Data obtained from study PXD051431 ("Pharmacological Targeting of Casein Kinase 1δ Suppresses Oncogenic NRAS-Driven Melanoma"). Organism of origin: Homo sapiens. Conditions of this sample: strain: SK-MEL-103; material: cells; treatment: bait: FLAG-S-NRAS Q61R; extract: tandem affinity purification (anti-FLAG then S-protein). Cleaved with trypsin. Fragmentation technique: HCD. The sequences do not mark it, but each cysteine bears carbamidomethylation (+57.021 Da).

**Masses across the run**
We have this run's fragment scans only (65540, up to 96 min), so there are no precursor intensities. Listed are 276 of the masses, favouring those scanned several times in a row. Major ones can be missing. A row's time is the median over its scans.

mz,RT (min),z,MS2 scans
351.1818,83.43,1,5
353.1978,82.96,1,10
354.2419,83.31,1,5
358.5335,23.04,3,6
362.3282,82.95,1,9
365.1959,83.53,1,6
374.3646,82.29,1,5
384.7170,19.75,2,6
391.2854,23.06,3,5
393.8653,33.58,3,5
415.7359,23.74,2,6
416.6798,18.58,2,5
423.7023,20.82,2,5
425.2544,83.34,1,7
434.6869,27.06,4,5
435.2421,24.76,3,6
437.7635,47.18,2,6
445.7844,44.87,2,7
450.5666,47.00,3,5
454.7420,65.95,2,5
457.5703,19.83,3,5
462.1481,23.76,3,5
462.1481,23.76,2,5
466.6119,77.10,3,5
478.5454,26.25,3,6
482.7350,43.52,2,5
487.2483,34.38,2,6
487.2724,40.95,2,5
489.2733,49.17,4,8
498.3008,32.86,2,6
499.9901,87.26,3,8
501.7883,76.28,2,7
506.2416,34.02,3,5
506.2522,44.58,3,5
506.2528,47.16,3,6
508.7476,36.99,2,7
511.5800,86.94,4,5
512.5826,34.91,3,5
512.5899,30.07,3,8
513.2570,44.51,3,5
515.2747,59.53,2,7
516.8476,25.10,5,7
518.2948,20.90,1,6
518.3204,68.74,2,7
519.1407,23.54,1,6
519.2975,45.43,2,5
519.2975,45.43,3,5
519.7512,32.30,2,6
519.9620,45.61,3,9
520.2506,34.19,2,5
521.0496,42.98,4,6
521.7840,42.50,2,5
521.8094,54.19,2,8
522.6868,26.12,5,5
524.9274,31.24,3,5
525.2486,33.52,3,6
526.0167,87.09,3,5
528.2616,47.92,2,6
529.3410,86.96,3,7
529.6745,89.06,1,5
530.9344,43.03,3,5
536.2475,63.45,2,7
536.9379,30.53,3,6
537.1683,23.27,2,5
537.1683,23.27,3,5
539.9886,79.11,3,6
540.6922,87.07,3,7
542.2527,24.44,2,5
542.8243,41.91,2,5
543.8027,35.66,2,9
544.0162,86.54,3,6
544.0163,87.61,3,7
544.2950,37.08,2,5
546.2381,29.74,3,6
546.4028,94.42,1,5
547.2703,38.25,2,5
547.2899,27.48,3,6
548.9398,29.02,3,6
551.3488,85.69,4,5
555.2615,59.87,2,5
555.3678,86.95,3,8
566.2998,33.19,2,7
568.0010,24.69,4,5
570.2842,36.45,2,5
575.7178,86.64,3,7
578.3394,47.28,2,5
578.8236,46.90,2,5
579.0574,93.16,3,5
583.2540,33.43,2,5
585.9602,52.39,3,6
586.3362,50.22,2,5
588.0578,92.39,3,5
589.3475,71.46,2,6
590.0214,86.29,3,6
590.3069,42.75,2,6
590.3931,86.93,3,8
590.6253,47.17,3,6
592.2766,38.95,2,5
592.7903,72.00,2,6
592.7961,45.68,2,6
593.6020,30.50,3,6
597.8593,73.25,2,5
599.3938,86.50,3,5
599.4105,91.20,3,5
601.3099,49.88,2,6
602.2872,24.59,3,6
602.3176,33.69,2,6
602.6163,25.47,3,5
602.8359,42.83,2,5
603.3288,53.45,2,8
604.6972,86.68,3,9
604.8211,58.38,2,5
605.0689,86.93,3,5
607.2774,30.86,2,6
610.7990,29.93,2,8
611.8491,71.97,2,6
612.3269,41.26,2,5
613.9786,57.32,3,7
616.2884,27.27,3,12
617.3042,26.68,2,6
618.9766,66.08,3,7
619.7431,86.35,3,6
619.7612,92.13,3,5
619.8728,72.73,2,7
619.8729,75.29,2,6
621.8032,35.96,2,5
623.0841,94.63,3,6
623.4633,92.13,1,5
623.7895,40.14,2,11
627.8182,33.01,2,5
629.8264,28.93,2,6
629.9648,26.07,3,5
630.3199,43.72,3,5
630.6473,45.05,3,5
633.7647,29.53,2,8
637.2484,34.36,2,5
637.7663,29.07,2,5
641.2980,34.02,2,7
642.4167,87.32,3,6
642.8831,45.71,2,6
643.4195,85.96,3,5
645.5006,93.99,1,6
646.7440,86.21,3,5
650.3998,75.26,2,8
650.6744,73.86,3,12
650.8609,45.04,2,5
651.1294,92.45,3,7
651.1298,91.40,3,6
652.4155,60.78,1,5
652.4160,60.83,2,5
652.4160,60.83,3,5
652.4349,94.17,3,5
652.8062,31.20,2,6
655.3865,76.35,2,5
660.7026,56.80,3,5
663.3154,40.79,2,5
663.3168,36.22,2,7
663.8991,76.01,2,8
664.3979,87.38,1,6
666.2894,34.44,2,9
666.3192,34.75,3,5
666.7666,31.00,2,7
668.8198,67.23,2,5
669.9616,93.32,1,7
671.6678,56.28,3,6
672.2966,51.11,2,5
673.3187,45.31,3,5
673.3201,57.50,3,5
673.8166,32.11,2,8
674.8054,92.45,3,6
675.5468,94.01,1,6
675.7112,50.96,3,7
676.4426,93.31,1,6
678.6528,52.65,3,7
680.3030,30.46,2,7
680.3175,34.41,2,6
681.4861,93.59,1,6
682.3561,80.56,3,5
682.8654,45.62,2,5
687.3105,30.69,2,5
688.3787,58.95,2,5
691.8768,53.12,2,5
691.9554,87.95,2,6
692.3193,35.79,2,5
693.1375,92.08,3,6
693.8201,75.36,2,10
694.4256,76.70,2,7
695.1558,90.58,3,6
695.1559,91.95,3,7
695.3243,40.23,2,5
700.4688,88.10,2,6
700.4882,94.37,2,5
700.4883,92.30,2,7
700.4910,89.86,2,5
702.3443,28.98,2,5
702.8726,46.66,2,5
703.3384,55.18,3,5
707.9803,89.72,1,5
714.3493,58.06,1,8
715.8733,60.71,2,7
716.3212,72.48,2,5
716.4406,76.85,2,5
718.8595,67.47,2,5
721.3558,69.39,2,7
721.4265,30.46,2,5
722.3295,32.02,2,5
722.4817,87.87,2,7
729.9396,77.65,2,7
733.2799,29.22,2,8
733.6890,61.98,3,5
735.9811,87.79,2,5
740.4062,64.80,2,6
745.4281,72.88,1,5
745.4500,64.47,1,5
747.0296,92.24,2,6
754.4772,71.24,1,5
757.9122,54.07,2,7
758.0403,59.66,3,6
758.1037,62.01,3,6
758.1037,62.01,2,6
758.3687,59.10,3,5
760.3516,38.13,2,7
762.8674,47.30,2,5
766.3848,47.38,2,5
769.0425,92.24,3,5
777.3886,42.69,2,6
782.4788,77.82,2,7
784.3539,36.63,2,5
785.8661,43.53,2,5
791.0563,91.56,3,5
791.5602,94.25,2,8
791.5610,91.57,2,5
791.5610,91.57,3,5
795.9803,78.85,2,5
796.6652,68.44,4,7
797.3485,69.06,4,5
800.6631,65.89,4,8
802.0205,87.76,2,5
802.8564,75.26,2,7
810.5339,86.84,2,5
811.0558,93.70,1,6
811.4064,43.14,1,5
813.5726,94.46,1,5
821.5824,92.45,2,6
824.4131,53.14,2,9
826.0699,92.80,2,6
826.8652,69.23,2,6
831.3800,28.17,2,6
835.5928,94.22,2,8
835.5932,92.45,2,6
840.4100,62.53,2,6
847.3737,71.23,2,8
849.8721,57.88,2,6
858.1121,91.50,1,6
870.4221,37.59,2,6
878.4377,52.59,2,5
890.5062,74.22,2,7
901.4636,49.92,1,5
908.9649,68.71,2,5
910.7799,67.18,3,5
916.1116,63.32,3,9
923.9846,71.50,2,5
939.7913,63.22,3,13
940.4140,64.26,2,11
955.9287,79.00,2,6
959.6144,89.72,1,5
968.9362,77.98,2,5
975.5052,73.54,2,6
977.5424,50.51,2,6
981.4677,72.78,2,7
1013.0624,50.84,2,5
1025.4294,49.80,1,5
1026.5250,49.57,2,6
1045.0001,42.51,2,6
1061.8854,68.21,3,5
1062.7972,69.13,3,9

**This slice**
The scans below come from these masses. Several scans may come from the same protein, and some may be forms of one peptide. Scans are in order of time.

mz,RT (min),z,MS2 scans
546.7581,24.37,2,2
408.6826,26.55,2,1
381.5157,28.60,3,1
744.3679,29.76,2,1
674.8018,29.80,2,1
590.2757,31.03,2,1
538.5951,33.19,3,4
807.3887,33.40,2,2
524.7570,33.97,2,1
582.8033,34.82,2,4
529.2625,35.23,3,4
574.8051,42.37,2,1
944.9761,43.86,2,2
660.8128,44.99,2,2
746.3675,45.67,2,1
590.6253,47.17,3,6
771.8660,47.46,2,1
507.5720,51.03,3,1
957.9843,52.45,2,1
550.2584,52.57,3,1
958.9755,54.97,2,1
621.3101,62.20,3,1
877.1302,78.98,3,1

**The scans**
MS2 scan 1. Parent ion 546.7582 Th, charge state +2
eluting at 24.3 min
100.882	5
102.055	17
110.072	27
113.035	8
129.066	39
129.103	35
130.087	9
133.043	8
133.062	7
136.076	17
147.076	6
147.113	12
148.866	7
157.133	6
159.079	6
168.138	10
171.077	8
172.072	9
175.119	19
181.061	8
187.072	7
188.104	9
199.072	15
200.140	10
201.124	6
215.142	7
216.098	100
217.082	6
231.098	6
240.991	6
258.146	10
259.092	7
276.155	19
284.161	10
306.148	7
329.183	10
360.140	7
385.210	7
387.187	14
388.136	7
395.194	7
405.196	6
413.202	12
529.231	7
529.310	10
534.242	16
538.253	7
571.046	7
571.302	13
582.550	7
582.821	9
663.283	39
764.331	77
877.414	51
Labelled peaks:
147.113	y1
276.155	y2
405.196	y3
534.242	y4
663.283	y5
764.331	y6
877.414	y7
216.098	b2
329.183	b3
129.103	y1-H2O
130.087	y1-NH3
258.146	y2-H2O
387.187	y3-H2O
199.072	b2-NH3
413.202	b4-NH3
188.104	a2
231.098	TE internal
259.092	EE internal
360.140	TEE internal
388.136	EEE internal
102.055	E immonium
Possible peptides:
1. TNLTEEEEK 0.99
Protein: Myosin-9 (MYH9, P35579)

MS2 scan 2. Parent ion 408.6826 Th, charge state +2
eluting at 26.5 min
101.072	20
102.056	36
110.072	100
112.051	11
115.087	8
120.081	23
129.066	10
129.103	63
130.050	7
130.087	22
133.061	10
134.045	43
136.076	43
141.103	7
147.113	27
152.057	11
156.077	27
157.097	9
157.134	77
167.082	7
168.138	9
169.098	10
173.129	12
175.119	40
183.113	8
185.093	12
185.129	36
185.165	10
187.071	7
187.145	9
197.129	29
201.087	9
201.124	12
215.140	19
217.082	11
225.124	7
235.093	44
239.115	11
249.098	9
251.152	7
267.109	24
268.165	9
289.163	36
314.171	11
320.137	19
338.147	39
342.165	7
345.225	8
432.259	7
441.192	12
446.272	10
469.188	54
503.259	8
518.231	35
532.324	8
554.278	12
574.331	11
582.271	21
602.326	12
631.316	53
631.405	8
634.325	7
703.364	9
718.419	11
Labelled peaks:
134.045	y1
235.093	y2
267.109	b2
338.147	b3
469.188	b4
582.271	b5
342.165	b6++
217.082	y2-H2O
249.098	b2-H2O
320.137	b3-H2O
239.115	a2
441.192	a4
554.278	a5
102.056	E immonium
110.072	H immonium
Possible peptides:
1. HEAMITD 0.98
Protein: Myosin-9 (MYH9, P35579)

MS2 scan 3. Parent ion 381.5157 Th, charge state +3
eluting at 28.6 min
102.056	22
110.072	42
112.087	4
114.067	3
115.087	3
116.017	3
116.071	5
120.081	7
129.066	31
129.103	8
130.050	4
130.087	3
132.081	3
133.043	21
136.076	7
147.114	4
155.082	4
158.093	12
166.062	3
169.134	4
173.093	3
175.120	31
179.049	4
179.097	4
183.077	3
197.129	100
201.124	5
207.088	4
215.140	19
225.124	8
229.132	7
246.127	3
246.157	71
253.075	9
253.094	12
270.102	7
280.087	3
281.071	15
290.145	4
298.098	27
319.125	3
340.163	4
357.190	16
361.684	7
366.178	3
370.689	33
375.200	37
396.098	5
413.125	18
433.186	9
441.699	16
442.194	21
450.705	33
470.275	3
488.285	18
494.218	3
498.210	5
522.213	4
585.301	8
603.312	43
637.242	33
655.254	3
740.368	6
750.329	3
Labelled peaks:
175.120	y1
246.157	y2
375.200	y3
488.285	y4
603.312	y5
740.368	y6
370.689	y6++
450.705	y7++
655.254	b5
158.093	y1-NH3
229.132	y2-NH3
357.190	y3-H2O
179.097	y3-H2O++
470.275	y4-H2O
585.301	y5-H2O
361.684	y6-H2O++
441.699	y7-H2O++
442.194	y7-NH3++
225.124	b2-H2O
522.213	b4-H2O
637.242	b5-H2O
319.125	b5-H2O++
750.329	b6-H2O
102.056	a1
215.140	a2
253.094	HD internal
270.102	CH-CO internal
298.098	CH internal
366.178	HDL internal
413.125	CHD internal
110.072	H immonium
112.087	R-NH3 immonium
133.043	C(cam) immonium
Possible peptides:
1. EICHDLEAR 0.99
Protein: Myosin-9 (MYH9, P35579)

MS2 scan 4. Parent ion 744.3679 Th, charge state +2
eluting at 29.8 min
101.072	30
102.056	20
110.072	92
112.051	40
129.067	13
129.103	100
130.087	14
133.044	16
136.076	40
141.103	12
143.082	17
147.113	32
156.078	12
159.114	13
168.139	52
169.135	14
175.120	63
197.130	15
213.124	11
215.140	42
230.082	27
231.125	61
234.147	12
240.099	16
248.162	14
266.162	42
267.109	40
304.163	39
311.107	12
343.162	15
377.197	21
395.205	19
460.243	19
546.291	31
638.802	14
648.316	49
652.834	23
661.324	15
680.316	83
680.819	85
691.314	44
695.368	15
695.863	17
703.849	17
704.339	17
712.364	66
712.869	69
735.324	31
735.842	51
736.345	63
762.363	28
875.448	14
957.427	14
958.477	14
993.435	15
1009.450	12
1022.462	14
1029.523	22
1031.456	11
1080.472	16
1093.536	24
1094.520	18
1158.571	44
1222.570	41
Labelled peaks:
175.120	y1
304.163	y2
546.291	y4
661.324	y5
762.363	y6
875.448	y7
1093.536	y9
1222.570	y10
680.316	y11++
266.162	b2
395.205	b3
1029.523	y9-CH4SO
1158.571	y10-CH4SO
648.316	y11-CH4SO++
377.197	b3-H2O
712.364	precursor-CH4SO++
735.842	precursor-NH3++
102.056	E immonium
110.072	H immonium
680.819	y11++ M+1
712.869	precursor-CH4SO++ M+1
736.345	precursor-NH3++ M+1
Possible peptides:
1. KHEAM(ox)ITDLEER 0.99
Protein: Myosin-9 (MYH9, P35579)

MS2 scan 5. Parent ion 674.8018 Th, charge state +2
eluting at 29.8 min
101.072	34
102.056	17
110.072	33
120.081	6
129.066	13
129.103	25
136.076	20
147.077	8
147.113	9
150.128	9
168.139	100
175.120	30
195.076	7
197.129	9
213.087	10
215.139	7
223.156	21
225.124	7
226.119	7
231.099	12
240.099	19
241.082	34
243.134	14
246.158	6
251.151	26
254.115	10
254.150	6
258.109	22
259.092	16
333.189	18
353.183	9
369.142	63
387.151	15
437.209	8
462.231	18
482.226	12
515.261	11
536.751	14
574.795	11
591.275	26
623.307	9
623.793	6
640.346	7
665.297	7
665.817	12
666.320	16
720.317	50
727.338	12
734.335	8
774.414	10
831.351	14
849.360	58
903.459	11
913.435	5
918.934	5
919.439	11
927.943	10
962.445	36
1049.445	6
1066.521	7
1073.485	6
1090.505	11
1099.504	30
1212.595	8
Labelled peaks:
175.120	y1
246.158	y2
333.189	y3
462.231	y4
591.275	y5
720.317	y6
849.360	y7
962.445	y8
1090.505	y9
259.092	b2
387.151	b3
831.351	y7-H2O
1073.485	y9-NH3
536.751	y9-H2O++
241.082	b2-H2O
369.142	b3-H2O
482.226	b4-H2O
102.056	a1
231.099	a2
215.139	LE-CO internal
225.124	LE-H2O internal
240.099	EQ-H2O internal
243.134	LE internal
258.109	EQ internal
101.072	Q immonium
Possible peptides:
1. EEQLEEEESAR 0.99
Protein: Myosin-9 (MYH9, P35579)

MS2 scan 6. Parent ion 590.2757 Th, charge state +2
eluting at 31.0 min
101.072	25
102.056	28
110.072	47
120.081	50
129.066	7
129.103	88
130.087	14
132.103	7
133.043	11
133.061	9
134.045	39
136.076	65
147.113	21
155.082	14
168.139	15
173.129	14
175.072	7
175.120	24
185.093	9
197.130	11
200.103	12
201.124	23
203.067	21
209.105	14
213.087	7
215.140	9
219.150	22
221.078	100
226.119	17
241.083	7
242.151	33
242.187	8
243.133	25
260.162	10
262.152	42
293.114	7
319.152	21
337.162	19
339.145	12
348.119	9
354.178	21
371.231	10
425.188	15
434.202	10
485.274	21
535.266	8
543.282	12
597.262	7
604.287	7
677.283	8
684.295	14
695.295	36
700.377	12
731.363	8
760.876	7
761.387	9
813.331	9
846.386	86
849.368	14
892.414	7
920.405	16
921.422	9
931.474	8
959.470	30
Labelled peaks:
134.045	y1
221.078	y2
242.187	b2
371.231	b3
543.282	b5
731.363	b7
846.386	b8
959.470	b9
203.067	y2-H2O
931.474	a9
102.056	E immonium
Possible peptides:
1. KLEGDSTDLSD 0.99
Protein: Myosin-9 (MYH9, P35579)

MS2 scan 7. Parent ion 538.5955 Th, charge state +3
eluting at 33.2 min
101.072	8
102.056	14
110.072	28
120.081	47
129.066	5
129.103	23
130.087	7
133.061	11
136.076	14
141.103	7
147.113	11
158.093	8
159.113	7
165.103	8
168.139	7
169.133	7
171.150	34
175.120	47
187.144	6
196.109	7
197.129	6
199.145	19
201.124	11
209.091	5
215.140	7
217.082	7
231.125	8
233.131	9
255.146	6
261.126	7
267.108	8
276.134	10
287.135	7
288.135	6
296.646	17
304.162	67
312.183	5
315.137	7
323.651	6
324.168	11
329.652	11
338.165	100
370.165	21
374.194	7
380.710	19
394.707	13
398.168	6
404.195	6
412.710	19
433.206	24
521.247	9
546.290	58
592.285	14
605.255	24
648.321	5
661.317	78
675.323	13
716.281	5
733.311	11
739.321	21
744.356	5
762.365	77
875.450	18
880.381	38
Compared with scan 4, this peptide measures about 126.04 Da heavier. Recurring here: scan 4's y1, y2, y4, y5, y6 and y7.
Labelled peaks:
175.120	y1
304.162	y2
433.206	y3
546.290	y4
661.317	y5
762.365	y6
875.450	y7
136.076	b2++
739.321	b6
370.165	b6++
158.093	y1-NH3
287.135	y2-NH3
744.356	y6-H2O
187.144	IT-CO internal
197.129	IT-H2O internal
215.140	IT internal
217.082	TD internal
267.108	HE internal
102.056	E immonium
110.072	H immonium
Possible peptides:
1. (fo)-NKHEAMITDLEER 0.65
Protein: Myosin-9 (MYH9, P35579), if the peptide is right

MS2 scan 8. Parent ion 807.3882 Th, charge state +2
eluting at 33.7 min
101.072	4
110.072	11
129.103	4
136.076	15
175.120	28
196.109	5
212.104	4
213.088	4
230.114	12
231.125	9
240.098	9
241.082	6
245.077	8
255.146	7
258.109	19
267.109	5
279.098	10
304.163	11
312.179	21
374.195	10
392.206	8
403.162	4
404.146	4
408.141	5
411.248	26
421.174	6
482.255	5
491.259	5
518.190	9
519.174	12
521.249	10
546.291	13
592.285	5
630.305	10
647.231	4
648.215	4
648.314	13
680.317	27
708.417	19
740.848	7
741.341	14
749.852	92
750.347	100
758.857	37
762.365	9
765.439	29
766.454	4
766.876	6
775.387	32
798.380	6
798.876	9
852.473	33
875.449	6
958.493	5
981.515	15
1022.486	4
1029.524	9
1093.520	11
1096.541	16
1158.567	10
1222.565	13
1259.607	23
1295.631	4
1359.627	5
Labelled peaks: none
Possible peptides: unidentified

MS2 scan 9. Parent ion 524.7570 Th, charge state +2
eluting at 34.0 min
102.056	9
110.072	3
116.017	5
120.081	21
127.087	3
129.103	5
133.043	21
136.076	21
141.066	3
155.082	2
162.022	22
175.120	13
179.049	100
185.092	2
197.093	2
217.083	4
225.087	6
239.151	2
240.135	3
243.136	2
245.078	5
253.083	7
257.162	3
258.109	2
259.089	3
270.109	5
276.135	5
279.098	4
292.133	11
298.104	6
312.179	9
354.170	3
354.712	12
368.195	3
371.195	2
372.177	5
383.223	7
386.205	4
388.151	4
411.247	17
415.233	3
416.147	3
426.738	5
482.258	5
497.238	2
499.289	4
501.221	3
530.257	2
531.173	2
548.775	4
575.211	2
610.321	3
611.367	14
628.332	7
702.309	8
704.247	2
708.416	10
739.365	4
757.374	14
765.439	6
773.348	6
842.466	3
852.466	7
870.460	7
Labelled peaks:
179.049	y1
292.133	y2
257.162	b2
386.205	b3
499.289	b4
628.332	b5
757.374	b6
870.460	b7
239.151	b2-H2O
240.135	b2-NH3
368.195	b3-H2O
482.258	b4-NH3
610.321	b5-H2O
739.365	b6-H2O
842.466	a7
354.170	ELE-H2O internal
371.195	QEL internal
372.177	ELE internal
501.221	ELEE internal
102.056	E immonium
133.043	C(cam) immonium
Possible peptides:
1. KQELEEIC 0.99
Protein: Myosin-9 (MYH9, P35579)

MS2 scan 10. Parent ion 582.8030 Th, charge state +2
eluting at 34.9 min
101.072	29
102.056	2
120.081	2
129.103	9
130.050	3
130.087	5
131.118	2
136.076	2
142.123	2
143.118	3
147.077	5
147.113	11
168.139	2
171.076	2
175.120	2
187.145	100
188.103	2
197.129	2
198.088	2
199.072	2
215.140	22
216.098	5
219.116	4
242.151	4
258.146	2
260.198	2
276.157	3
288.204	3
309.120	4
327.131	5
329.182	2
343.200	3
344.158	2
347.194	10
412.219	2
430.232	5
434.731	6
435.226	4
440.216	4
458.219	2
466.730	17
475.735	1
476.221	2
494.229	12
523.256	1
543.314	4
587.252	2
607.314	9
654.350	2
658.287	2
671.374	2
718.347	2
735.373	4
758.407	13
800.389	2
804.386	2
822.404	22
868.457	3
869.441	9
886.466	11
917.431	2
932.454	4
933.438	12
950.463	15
Labelled peaks:
147.113	y1
276.157	y2
347.194	y3
494.229	y4
607.314	y5
735.373	y6
822.404	y7
950.463	y8
475.735	y8++
215.140	b2
343.200	b3
430.232	b4
671.374	b6
129.103	y1-H2O
130.087	y1-NH3
258.146	y2-H2O
329.182	y3-H2O
476.221	y4-H2O
543.314	y5-CH4SO
718.347	y6-NH3
758.407	y7-CH4SO
886.466	y8-CH4SO
932.454	y8-H2O
933.438	y8-NH3
466.730	y8-H2O++
197.129	b2-H2O
412.219	b4-H2O
654.350	b6-NH3
187.145	a2
188.103	QS-CO internal
198.088	QS-H2O internal
216.098	QS internal
242.151	LQ internal
344.158	QSQ internal
101.072	Q immonium
102.056	E immonium
Possible peptides:
1. TLQSQLM(ox)AEK 0.99
Protein: Myosin-9 (MYH9, P35579)

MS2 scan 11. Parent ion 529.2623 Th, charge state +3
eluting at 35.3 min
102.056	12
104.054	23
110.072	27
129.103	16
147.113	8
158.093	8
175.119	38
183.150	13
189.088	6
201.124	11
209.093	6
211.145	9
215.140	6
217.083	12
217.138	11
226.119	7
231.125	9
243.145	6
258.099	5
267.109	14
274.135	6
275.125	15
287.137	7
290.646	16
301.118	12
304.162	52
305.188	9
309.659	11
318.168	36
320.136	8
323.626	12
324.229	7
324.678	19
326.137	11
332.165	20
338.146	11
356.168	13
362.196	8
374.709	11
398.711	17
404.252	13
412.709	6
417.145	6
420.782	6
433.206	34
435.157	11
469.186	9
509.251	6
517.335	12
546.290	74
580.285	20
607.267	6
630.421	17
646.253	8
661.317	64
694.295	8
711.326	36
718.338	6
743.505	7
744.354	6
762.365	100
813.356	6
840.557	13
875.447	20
Compared with scan 4, this peptide measures about 98.04 Da heavier. Recurring here: that scan's y1, y2, y4, y5, y6 and y7.
Labelled peaks:
175.119	y1
304.162	y2
433.206	y3
546.290	y4
661.317	y5
762.365	y6
875.447	y7
243.145	b2
509.251	b4
580.285	b5
290.646	b5++
711.326	b6
356.168	b6++
412.709	b7++
158.093	y1-NH3
287.137	y2-NH3
744.354	y6-H2O
226.119	b2-NH3
362.196	b3-H2O
694.295	b6-NH3
189.088	TD-CO internal
215.140	IT internal
217.083	TD internal
267.109	HE internal
320.136	HEA-H2O internal
338.146	HEA internal
469.186	HEAM internal
102.056	E immonium
104.054	M immonium
110.072	H immonium
Possible peptides:
1. NKHEAMITDLEER 0.99
Protein: Myosin-9 (MYH9, P35579)

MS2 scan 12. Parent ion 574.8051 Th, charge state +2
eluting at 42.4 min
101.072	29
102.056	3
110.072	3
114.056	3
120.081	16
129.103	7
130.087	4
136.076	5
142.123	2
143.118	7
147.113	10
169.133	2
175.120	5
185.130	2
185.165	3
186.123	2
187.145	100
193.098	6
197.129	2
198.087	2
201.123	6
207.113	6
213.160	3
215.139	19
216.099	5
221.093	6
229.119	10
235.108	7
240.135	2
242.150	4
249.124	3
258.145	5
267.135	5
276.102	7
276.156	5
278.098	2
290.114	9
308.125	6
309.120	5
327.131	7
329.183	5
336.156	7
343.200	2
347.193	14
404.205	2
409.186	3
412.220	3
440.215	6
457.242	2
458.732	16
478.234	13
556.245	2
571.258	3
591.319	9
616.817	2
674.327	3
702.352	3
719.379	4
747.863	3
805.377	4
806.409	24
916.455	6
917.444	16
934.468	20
Relative to scan 10, this peptide measures about 16.00 Da lighter. The peaks in common include that scan's b2, b3, y1, y2 and y3. Moved by the same mass: scan 10's y4 to 478.234, y5 to 591.319, y6 to 719.379, y7 to 806.409, y8 to 934.468.
Labelled peaks:
147.113	y1
276.156	y2
347.193	y3
478.234	y4
591.319	y5
719.379	y6
806.409	y7
934.468	y8
215.139	b2
343.200	b3
129.103	y1-H2O
130.087	y1-NH3
258.145	y2-H2O
329.183	y3-H2O
702.352	y6-NH3
916.455	y8-H2O
917.444	y8-NH3
458.732	y8-H2O++
197.129	b2-H2O
412.220	b4-H2O
187.145	a2
198.087	QS-H2O internal
216.099	QS internal
242.150	LQ internal
457.242	LQSQ internal
101.072	Q immonium
102.056	E immonium
Possible peptides:
1. TLQSQLMAEK 0.99
Protein: Myosin-9 (MYH9, P35579)

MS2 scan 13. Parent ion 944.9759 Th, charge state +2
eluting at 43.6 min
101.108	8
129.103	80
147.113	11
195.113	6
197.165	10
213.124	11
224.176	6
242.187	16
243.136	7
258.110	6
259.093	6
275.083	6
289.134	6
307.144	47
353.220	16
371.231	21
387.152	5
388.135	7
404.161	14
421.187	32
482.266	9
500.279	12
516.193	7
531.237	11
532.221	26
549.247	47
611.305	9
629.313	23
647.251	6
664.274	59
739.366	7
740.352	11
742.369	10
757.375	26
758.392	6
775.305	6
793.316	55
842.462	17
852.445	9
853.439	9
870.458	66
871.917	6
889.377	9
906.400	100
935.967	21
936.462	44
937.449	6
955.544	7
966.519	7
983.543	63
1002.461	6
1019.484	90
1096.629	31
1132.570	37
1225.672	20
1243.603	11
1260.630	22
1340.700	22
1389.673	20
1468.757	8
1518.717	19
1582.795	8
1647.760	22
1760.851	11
Labelled peaks:
147.113	y1
307.144	y2
421.187	y3
549.247	y4
664.274	y5
793.316	y6
906.400	y7
1019.484	y8
1132.570	y9
1260.630	y10
1389.673	y11
1518.717	y12
1647.760	y13
1760.851	y14
242.187	b2
371.231	b3
629.313	b5
757.375	b6
870.458	b7
983.543	b8
1096.629	b9
1225.672	b10
1340.700	b11
1468.757	b12
1582.795	b13
871.917	b14++
129.103	y1-H2O
289.134	y2-H2O
404.161	y3-NH3
531.237	y4-H2O
532.221	y4-NH3
647.251	y5-NH3
775.305	y6-H2O
889.377	y7-NH3
1002.461	y8-NH3
1243.603	y10-NH3
224.176	b2-H2O
353.220	b3-H2O
482.266	b4-H2O
611.305	b5-H2O
739.366	b6-H2O
740.352	b6-NH3
852.445	b7-H2O
853.439	b7-NH3
966.519	b8-NH3
101.108	a1
842.462	a7
955.544	a8
935.967	precursor-H2O++
936.462	precursor-NH3++
243.136	LE internal
258.110	EQ internal
259.093	EE internal
275.083	NC internal
387.152	EEQ internal
388.135	EEE internal
516.193	EEEQ internal
Possible peptides:
1. KLEEEQIILEDQNCK 0.99
Protein: Myosin-9 (MYH9, P35579)

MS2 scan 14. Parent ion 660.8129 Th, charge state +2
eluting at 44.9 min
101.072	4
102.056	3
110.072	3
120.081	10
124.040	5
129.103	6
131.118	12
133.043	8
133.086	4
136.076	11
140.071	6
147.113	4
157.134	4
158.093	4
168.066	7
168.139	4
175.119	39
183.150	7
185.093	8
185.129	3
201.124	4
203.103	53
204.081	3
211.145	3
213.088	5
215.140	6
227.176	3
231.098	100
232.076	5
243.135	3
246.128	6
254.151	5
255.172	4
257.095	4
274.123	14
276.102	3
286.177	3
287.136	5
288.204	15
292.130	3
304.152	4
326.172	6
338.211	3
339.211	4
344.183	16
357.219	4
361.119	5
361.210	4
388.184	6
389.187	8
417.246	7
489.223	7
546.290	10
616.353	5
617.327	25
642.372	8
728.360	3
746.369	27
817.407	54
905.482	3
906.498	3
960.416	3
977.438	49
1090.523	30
Labelled peaks:
175.119	y1
288.204	y2
417.246	y3
546.290	y4
617.327	y5
746.369	y6
817.407	y7
977.438	y8
489.223	y8++
1090.523	y9
231.098	b2
344.183	b3
158.093	y1-NH3
728.360	y6-H2O
960.416	y8-NH3
213.088	b2-H2O
326.172	b3-H2O
203.103	a2
204.081	CA-CO internal
215.140	EL-CO internal
232.076	CA internal
243.135	EL internal
246.128	LC-CO internal
274.123	LC internal
361.119	CAE internal
102.056	E immonium
133.043	C(cam) immonium
Possible peptides:
1. TELCAEAEELR 0.99
Protein: Myosin-9 (MYH9, P35579)

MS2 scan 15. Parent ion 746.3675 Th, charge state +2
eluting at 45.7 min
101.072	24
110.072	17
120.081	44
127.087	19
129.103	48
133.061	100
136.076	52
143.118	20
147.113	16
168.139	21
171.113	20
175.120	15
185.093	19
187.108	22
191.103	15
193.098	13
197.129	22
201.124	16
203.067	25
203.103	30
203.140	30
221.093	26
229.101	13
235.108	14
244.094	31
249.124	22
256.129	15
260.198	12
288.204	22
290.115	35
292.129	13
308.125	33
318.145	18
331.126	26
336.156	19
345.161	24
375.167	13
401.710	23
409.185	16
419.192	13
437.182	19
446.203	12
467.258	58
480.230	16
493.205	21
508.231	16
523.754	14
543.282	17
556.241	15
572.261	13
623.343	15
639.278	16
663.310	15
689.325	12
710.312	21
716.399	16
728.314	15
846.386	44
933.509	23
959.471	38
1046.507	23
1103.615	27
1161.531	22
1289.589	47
Relative to scan 6, this peptide measures about 312.18 Da heavier. Recurring here: scan 6's b5, b8 and b9.
Labelled peaks:
203.140	y2
543.282	b5
846.386	b8
959.471	b9
1046.507	b10
523.754	b10++
1161.531	b11
1289.589	b12
572.261	b11-H2O++
101.072	Q immonium
Possible peptides:
1. KLEGDSTDLSDQIA 0.90
Protein: Myosin-9 (MYH9, P35579)

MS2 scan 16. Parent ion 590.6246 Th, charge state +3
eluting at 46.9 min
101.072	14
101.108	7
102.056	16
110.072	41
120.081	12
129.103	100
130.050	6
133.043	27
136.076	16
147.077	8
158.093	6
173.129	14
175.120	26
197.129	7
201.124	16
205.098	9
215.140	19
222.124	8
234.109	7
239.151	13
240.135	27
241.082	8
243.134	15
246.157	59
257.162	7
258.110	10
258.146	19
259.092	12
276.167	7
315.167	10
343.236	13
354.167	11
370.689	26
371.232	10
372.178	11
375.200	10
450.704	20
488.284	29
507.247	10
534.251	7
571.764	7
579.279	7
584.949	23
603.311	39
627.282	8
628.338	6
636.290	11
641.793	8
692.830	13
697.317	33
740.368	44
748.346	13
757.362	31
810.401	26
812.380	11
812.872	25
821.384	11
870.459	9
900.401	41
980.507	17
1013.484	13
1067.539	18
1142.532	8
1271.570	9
Against scan 3, the neutral mass is about 627.33 Da heavier. Shared peaks include that scan's y1, y2, y3, y4, y5, y6, y6++ and y7++.
Labelled peaks:
175.120	y1
246.157	y2
375.200	y3
488.284	y4
603.311	y5
740.368	y6
370.689	y6++
900.401	y7
450.704	y7++
1013.484	y8
507.247	y8++
1142.532	y9
571.764	y9++
1271.570	y10
636.290	y10++
692.830	y11++
821.384	y13++
257.162	b2
628.338	b5
870.459	b7
641.793	b10++
158.093	y1-NH3
627.282	y10-H2O++
748.346	y12-H2O++
812.380	y13-H2O++
812.872	y13-NH3++
239.151	b2-H2O
240.135	b2-NH3
101.108	a1
584.949	precursor-NH3+++
215.140	EL-CO internal
241.082	EE-H2O internal
243.134	EL internal
258.110	QE internal
259.092	EE internal
354.167	ELE-H2O internal
372.178	ELE internal
101.072	Q immonium
102.056	E immonium
110.072	H immonium
133.043	C(cam) immonium
Possible peptides:
1. KQELEEICHDLEAR 0.99
Protein: Myosin-9 (MYH9, P35579)
Probably co-isolated: ISGLIYEETR/2 at m/z 590.82, with b2 201.124, b3 258.146, y2 276.167, b4 371.232, y4 534.251, y5 697.317, y6 810.401, y8 980.507, y9 1067.539

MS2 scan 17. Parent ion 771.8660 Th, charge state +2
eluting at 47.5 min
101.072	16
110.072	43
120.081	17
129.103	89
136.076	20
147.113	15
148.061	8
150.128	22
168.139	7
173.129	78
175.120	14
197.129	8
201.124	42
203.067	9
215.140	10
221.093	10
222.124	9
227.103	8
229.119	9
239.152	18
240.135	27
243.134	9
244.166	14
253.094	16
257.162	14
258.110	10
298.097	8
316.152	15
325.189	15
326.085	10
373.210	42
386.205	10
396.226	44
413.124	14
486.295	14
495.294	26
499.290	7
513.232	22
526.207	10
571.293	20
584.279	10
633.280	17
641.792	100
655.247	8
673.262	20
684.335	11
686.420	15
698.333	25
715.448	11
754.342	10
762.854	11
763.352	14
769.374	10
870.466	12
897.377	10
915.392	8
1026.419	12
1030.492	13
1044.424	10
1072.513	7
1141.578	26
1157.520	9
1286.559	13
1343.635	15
Relative to scan 16, the neutral mass is about 227.13 Da lighter. Shared peaks include scan 16's b2, b7 and b10++. Moved by the same mass: scan 16's y3 to 148.061 (y1 here), y6 to 513.232 (y4 here), y7 to 673.262 (y5 here), y9 to 915.392 (y7 here), y10 to 1044.424 (y8 here).
Labelled peaks:
148.061	y1
513.232	y4
673.262	y5
915.392	y7
1044.424	y8
1157.520	y9
1286.559	y10
257.162	b2
386.205	b3
499.290	b4
870.466	b7
1030.492	b8
584.279	b9++
641.792	b10++
698.333	b11++
243.134	y2-H2O
655.247	y5-H2O
897.377	y7-H2O
1026.419	y8-H2O
239.152	b2-H2O
240.135	b2-NH3
633.280	b10-NH3++
762.854	precursor-H2O++
763.352	precursor-NH3++
413.124	CHD internal
526.207	ICHD internal
101.072	Q immonium
110.072	H immonium
Possible peptides:
1. KQELEEICHDLE 0.99
Protein: Myosin-9 (MYH9, P35579)

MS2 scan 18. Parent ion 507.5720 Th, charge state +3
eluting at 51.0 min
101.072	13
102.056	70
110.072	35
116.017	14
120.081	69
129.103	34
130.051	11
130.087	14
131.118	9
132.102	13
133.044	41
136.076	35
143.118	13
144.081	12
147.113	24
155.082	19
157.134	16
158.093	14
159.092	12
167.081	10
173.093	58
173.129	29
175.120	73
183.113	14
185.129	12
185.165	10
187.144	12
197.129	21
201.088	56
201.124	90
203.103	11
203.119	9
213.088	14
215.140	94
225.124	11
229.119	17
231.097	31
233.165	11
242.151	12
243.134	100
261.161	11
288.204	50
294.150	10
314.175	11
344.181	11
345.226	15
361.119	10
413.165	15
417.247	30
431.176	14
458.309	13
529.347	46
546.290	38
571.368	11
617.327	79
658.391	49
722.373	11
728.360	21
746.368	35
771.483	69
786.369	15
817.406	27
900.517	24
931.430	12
Against scan 14, the neutral mass is about 200.08 Da heavier. The peaks in common include scan 14's y1, y2, y3, y4, y5, y6 and y7. Shifted by that mass: that scan's b2 to 431.176 (b4 here).
Labelled peaks:
175.120	y1
288.204	y2
417.247	y3
546.290	y4
617.327	y5
746.368	y6
817.406	y7
201.088	b2
431.176	b4
158.093	y1-NH3
728.360	y6-H2O
413.165	b4-H2O
173.093	a2
344.181	TEL internal
361.119	CAE internal
102.056	E immonium
133.044	C(cam) immonium
Possible peptides:
1. AETELCAEAEELR 0.99
Protein: Myosin-9 (MYH9, P35579)

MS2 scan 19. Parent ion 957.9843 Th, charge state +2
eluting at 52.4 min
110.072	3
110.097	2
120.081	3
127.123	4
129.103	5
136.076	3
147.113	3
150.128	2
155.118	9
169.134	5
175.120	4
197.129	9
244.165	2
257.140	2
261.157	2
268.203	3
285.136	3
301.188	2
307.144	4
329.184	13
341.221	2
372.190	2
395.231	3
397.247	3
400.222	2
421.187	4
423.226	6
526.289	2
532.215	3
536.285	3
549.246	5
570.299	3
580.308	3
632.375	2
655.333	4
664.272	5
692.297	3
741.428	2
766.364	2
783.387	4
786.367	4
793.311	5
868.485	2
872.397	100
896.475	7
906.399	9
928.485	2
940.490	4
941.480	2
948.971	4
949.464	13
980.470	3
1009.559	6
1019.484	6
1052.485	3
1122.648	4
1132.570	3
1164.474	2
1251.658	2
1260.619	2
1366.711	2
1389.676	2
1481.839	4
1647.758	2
Relative to scan 13, this peptide measures about 26.02 Da heavier. The peaks in common include scan 13's y5, y6, y7, y8, y9, y10, y11 and y13. Moved by the same mass: scan 13's b2 to 268.203, b3 to 397.247, b5 to 655.333, b6 to 783.387, b7 to 896.475.
Labelled peaks:
147.113	y1
307.144	y2
421.187	y3
549.246	y4
664.272	y5
793.311	y6
906.399	y7
1019.484	y8
1132.570	y9
1260.619	y10
1389.676	y11
1647.758	y13
155.118	b1
268.203	b2
397.247	b3
526.289	b4
655.333	b5
783.387	b6
896.475	b7
1009.559	b8
1122.648	b9
1366.711	b11
129.103	y1-H2O
532.215	y4-NH3
766.364	b6-NH3
127.123	a1
868.485	a7
948.971	precursor-H2O++
949.464	precursor-NH3++
Possible peptides:
1. (+26)-KLEEEQIILEDQNCK 0.85
Protein: Myosin-9 (MYH9, P35579)

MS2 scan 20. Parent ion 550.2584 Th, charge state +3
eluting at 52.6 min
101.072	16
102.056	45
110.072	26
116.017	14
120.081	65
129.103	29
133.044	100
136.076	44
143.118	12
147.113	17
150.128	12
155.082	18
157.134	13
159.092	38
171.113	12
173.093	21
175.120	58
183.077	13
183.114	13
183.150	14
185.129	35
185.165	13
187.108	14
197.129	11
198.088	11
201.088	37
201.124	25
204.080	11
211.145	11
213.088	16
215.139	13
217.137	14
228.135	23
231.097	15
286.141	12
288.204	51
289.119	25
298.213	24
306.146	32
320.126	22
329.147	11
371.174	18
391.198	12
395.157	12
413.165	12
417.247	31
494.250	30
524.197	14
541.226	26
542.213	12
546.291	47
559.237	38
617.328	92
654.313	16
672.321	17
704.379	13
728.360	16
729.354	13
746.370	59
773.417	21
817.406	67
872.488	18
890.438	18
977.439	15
Relative to scan 18, the neutral mass is about 128.06 Da heavier. Shared peaks include scan 18's y1, y2, y3, y4, y5, y6 and y7. Shifted by that mass: scan 18's b2 to 329.147 (b3 here), b4 to 559.237 (b5 here).
Labelled peaks:
175.120	y1
288.204	y2
417.247	y3
546.291	y4
617.328	y5
746.370	y6
817.406	y7
977.439	y8
329.147	b3
559.237	b5
672.321	b6
728.360	y6-H2O
183.077	b2-NH3
413.165	b4-NH3
541.226	b5-H2O
542.213	b5-NH3
654.313	b6-H2O
101.072	a1
102.056	E immonium
133.044	C(cam) immonium
Possible peptides:
1. QAETELCAEAEELR 0.99
Protein: Myosin-9 (MYH9, P35579)

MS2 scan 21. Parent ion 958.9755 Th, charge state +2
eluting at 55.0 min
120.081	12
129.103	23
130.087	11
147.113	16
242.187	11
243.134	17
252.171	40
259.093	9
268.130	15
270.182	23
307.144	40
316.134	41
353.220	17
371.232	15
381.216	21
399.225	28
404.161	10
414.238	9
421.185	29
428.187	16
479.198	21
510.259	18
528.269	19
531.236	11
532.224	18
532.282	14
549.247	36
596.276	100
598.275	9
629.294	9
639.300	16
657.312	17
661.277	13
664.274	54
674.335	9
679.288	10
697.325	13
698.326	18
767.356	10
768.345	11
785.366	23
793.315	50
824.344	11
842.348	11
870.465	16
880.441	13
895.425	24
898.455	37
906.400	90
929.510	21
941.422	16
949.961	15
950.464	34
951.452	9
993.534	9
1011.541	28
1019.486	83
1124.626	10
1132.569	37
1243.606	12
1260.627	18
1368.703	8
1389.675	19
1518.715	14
Relative to scan 13, this peptide measures about 28.00 Da heavier. The peaks in common include that scan's y5, y6, y7, y8, y9, y10, y11 and y12. Shifted by that mass: that scan's b2 to 270.182, b3 to 399.225, b5 to 657.312, b6 to 785.366, b7 to 898.455.
Labelled peaks:
147.113	y1
307.144	y2
421.185	y3
549.247	y4
664.274	y5
793.315	y6
906.400	y7
1019.486	y8
1132.569	y9
1260.627	y10
1389.675	y11
1518.715	y12
270.182	b2
399.225	b3
528.269	b4
657.312	b5
785.366	b6
898.455	b7
1011.541	b8
1124.626	b9
1368.703	b11
130.087	y1-NH3
404.161	y3-NH3
531.236	y4-H2O
532.224	y4-NH3
1243.606	y10-NH3
252.171	b2-H2O
381.216	b3-H2O
510.259	b4-H2O
639.300	b5-H2O
767.356	b6-H2O
768.345	b6-NH3
880.441	b7-H2O
993.534	b8-H2O
129.103	a1
242.187	a2
371.232	a3
870.465	a7
949.961	precursor-H2O++
950.464	precursor-NH3++
243.134	LE internal
259.093	EE internal
Possible peptides:
1. (fo)-KLEEEQIILEDQNCK 0.90
Protein: Myosin-9 (MYH9, P35579)

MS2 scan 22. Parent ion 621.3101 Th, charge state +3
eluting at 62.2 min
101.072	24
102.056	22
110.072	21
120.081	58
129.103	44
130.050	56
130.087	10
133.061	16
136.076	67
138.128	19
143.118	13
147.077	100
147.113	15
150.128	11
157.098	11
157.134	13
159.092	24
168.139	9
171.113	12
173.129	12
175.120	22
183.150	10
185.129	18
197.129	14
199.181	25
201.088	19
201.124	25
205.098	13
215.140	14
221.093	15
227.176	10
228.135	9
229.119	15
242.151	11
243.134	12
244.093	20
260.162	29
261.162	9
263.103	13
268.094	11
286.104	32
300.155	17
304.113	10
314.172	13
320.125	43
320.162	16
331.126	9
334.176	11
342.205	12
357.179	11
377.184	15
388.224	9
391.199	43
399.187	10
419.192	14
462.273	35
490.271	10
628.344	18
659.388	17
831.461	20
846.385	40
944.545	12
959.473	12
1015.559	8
Labelled peaks:
147.077	y1
260.162	y2
846.385	b8
959.473	b9
130.050	y1-NH3
242.151	y2-H2O
243.134	y2-NH3
357.179	b7-H2O++
101.072	Q immonium
102.056	E immonium
Possible peptides:
1. KLEGDSTDLSDQIAELQ 0.90
Protein: Myosin-9 (MYH9, P35579)

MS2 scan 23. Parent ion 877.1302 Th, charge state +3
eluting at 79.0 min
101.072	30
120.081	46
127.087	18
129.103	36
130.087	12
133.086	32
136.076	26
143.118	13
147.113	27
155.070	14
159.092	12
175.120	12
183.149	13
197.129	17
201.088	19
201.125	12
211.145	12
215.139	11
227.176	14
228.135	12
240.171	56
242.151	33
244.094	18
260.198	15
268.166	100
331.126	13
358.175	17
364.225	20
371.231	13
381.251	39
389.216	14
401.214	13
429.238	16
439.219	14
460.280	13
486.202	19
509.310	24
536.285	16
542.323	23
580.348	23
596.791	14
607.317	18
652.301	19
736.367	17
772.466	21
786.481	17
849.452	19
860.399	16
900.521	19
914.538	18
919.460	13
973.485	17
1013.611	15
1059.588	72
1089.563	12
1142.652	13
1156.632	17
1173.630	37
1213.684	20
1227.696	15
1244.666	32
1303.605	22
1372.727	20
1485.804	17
Labelled peaks: none
Possible peptides: not identified

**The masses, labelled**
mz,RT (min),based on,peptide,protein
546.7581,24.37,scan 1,TNLTEEEEK,MYH9
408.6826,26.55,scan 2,HEAMITD,MYH9
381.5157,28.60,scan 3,EICHDLEAR,MYH9
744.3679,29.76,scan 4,KHEAM(ox)ITDLEER,MYH9
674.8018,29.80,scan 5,EEQLEEEESAR,MYH9
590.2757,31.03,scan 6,KLEGDSTDLSD,MYH9
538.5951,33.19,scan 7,(fo)-NKHEAMITDLEER (uncertain),"MYH9, if the peptide is right"
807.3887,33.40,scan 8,unassigned,-
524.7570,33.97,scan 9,KQELEEIC,MYH9
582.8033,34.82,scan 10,TLQSQLM(ox)AEK,MYH9
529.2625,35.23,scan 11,NKHEAMITDLEER,MYH9
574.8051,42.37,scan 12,TLQSQLMAEK,MYH9
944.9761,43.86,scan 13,KLEEEQIILEDQNCK,MYH9
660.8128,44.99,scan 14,TELCAEAEELR,MYH9
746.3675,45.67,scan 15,KLEGDSTDLSDQIA,MYH9
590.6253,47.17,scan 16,KQELEEICHDLEAR,MYH9
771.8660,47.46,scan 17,KQELEEICHDLE,MYH9
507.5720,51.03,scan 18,AETELCAEAEELR,MYH9
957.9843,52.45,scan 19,(+26)-KLEEEQIILEDQNCK,MYH9
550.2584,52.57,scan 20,QAETELCAEAEELR,MYH9
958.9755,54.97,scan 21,(fo)-KLEEEQIILEDQNCK,MYH9
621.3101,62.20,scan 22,KLEGDSTDLSDQIAELQ,MYH9
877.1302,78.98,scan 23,unassigned,-

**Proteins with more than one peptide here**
- Scans 1, 2, 3, 4, 5, 6, 9, 10, 11, 12, 13, 14, 15, 16, 17, 18, 19, 20, 21 and 22: 17 peptides of Myosin-9 (MYH9, P35579). These scans cover residues 873-882, 890-903, 910-923, 949-959, 975-989, 1006-1014, 1023-1035 and 1052-1068 of its 1960 residues. Scan 7 may belong here too.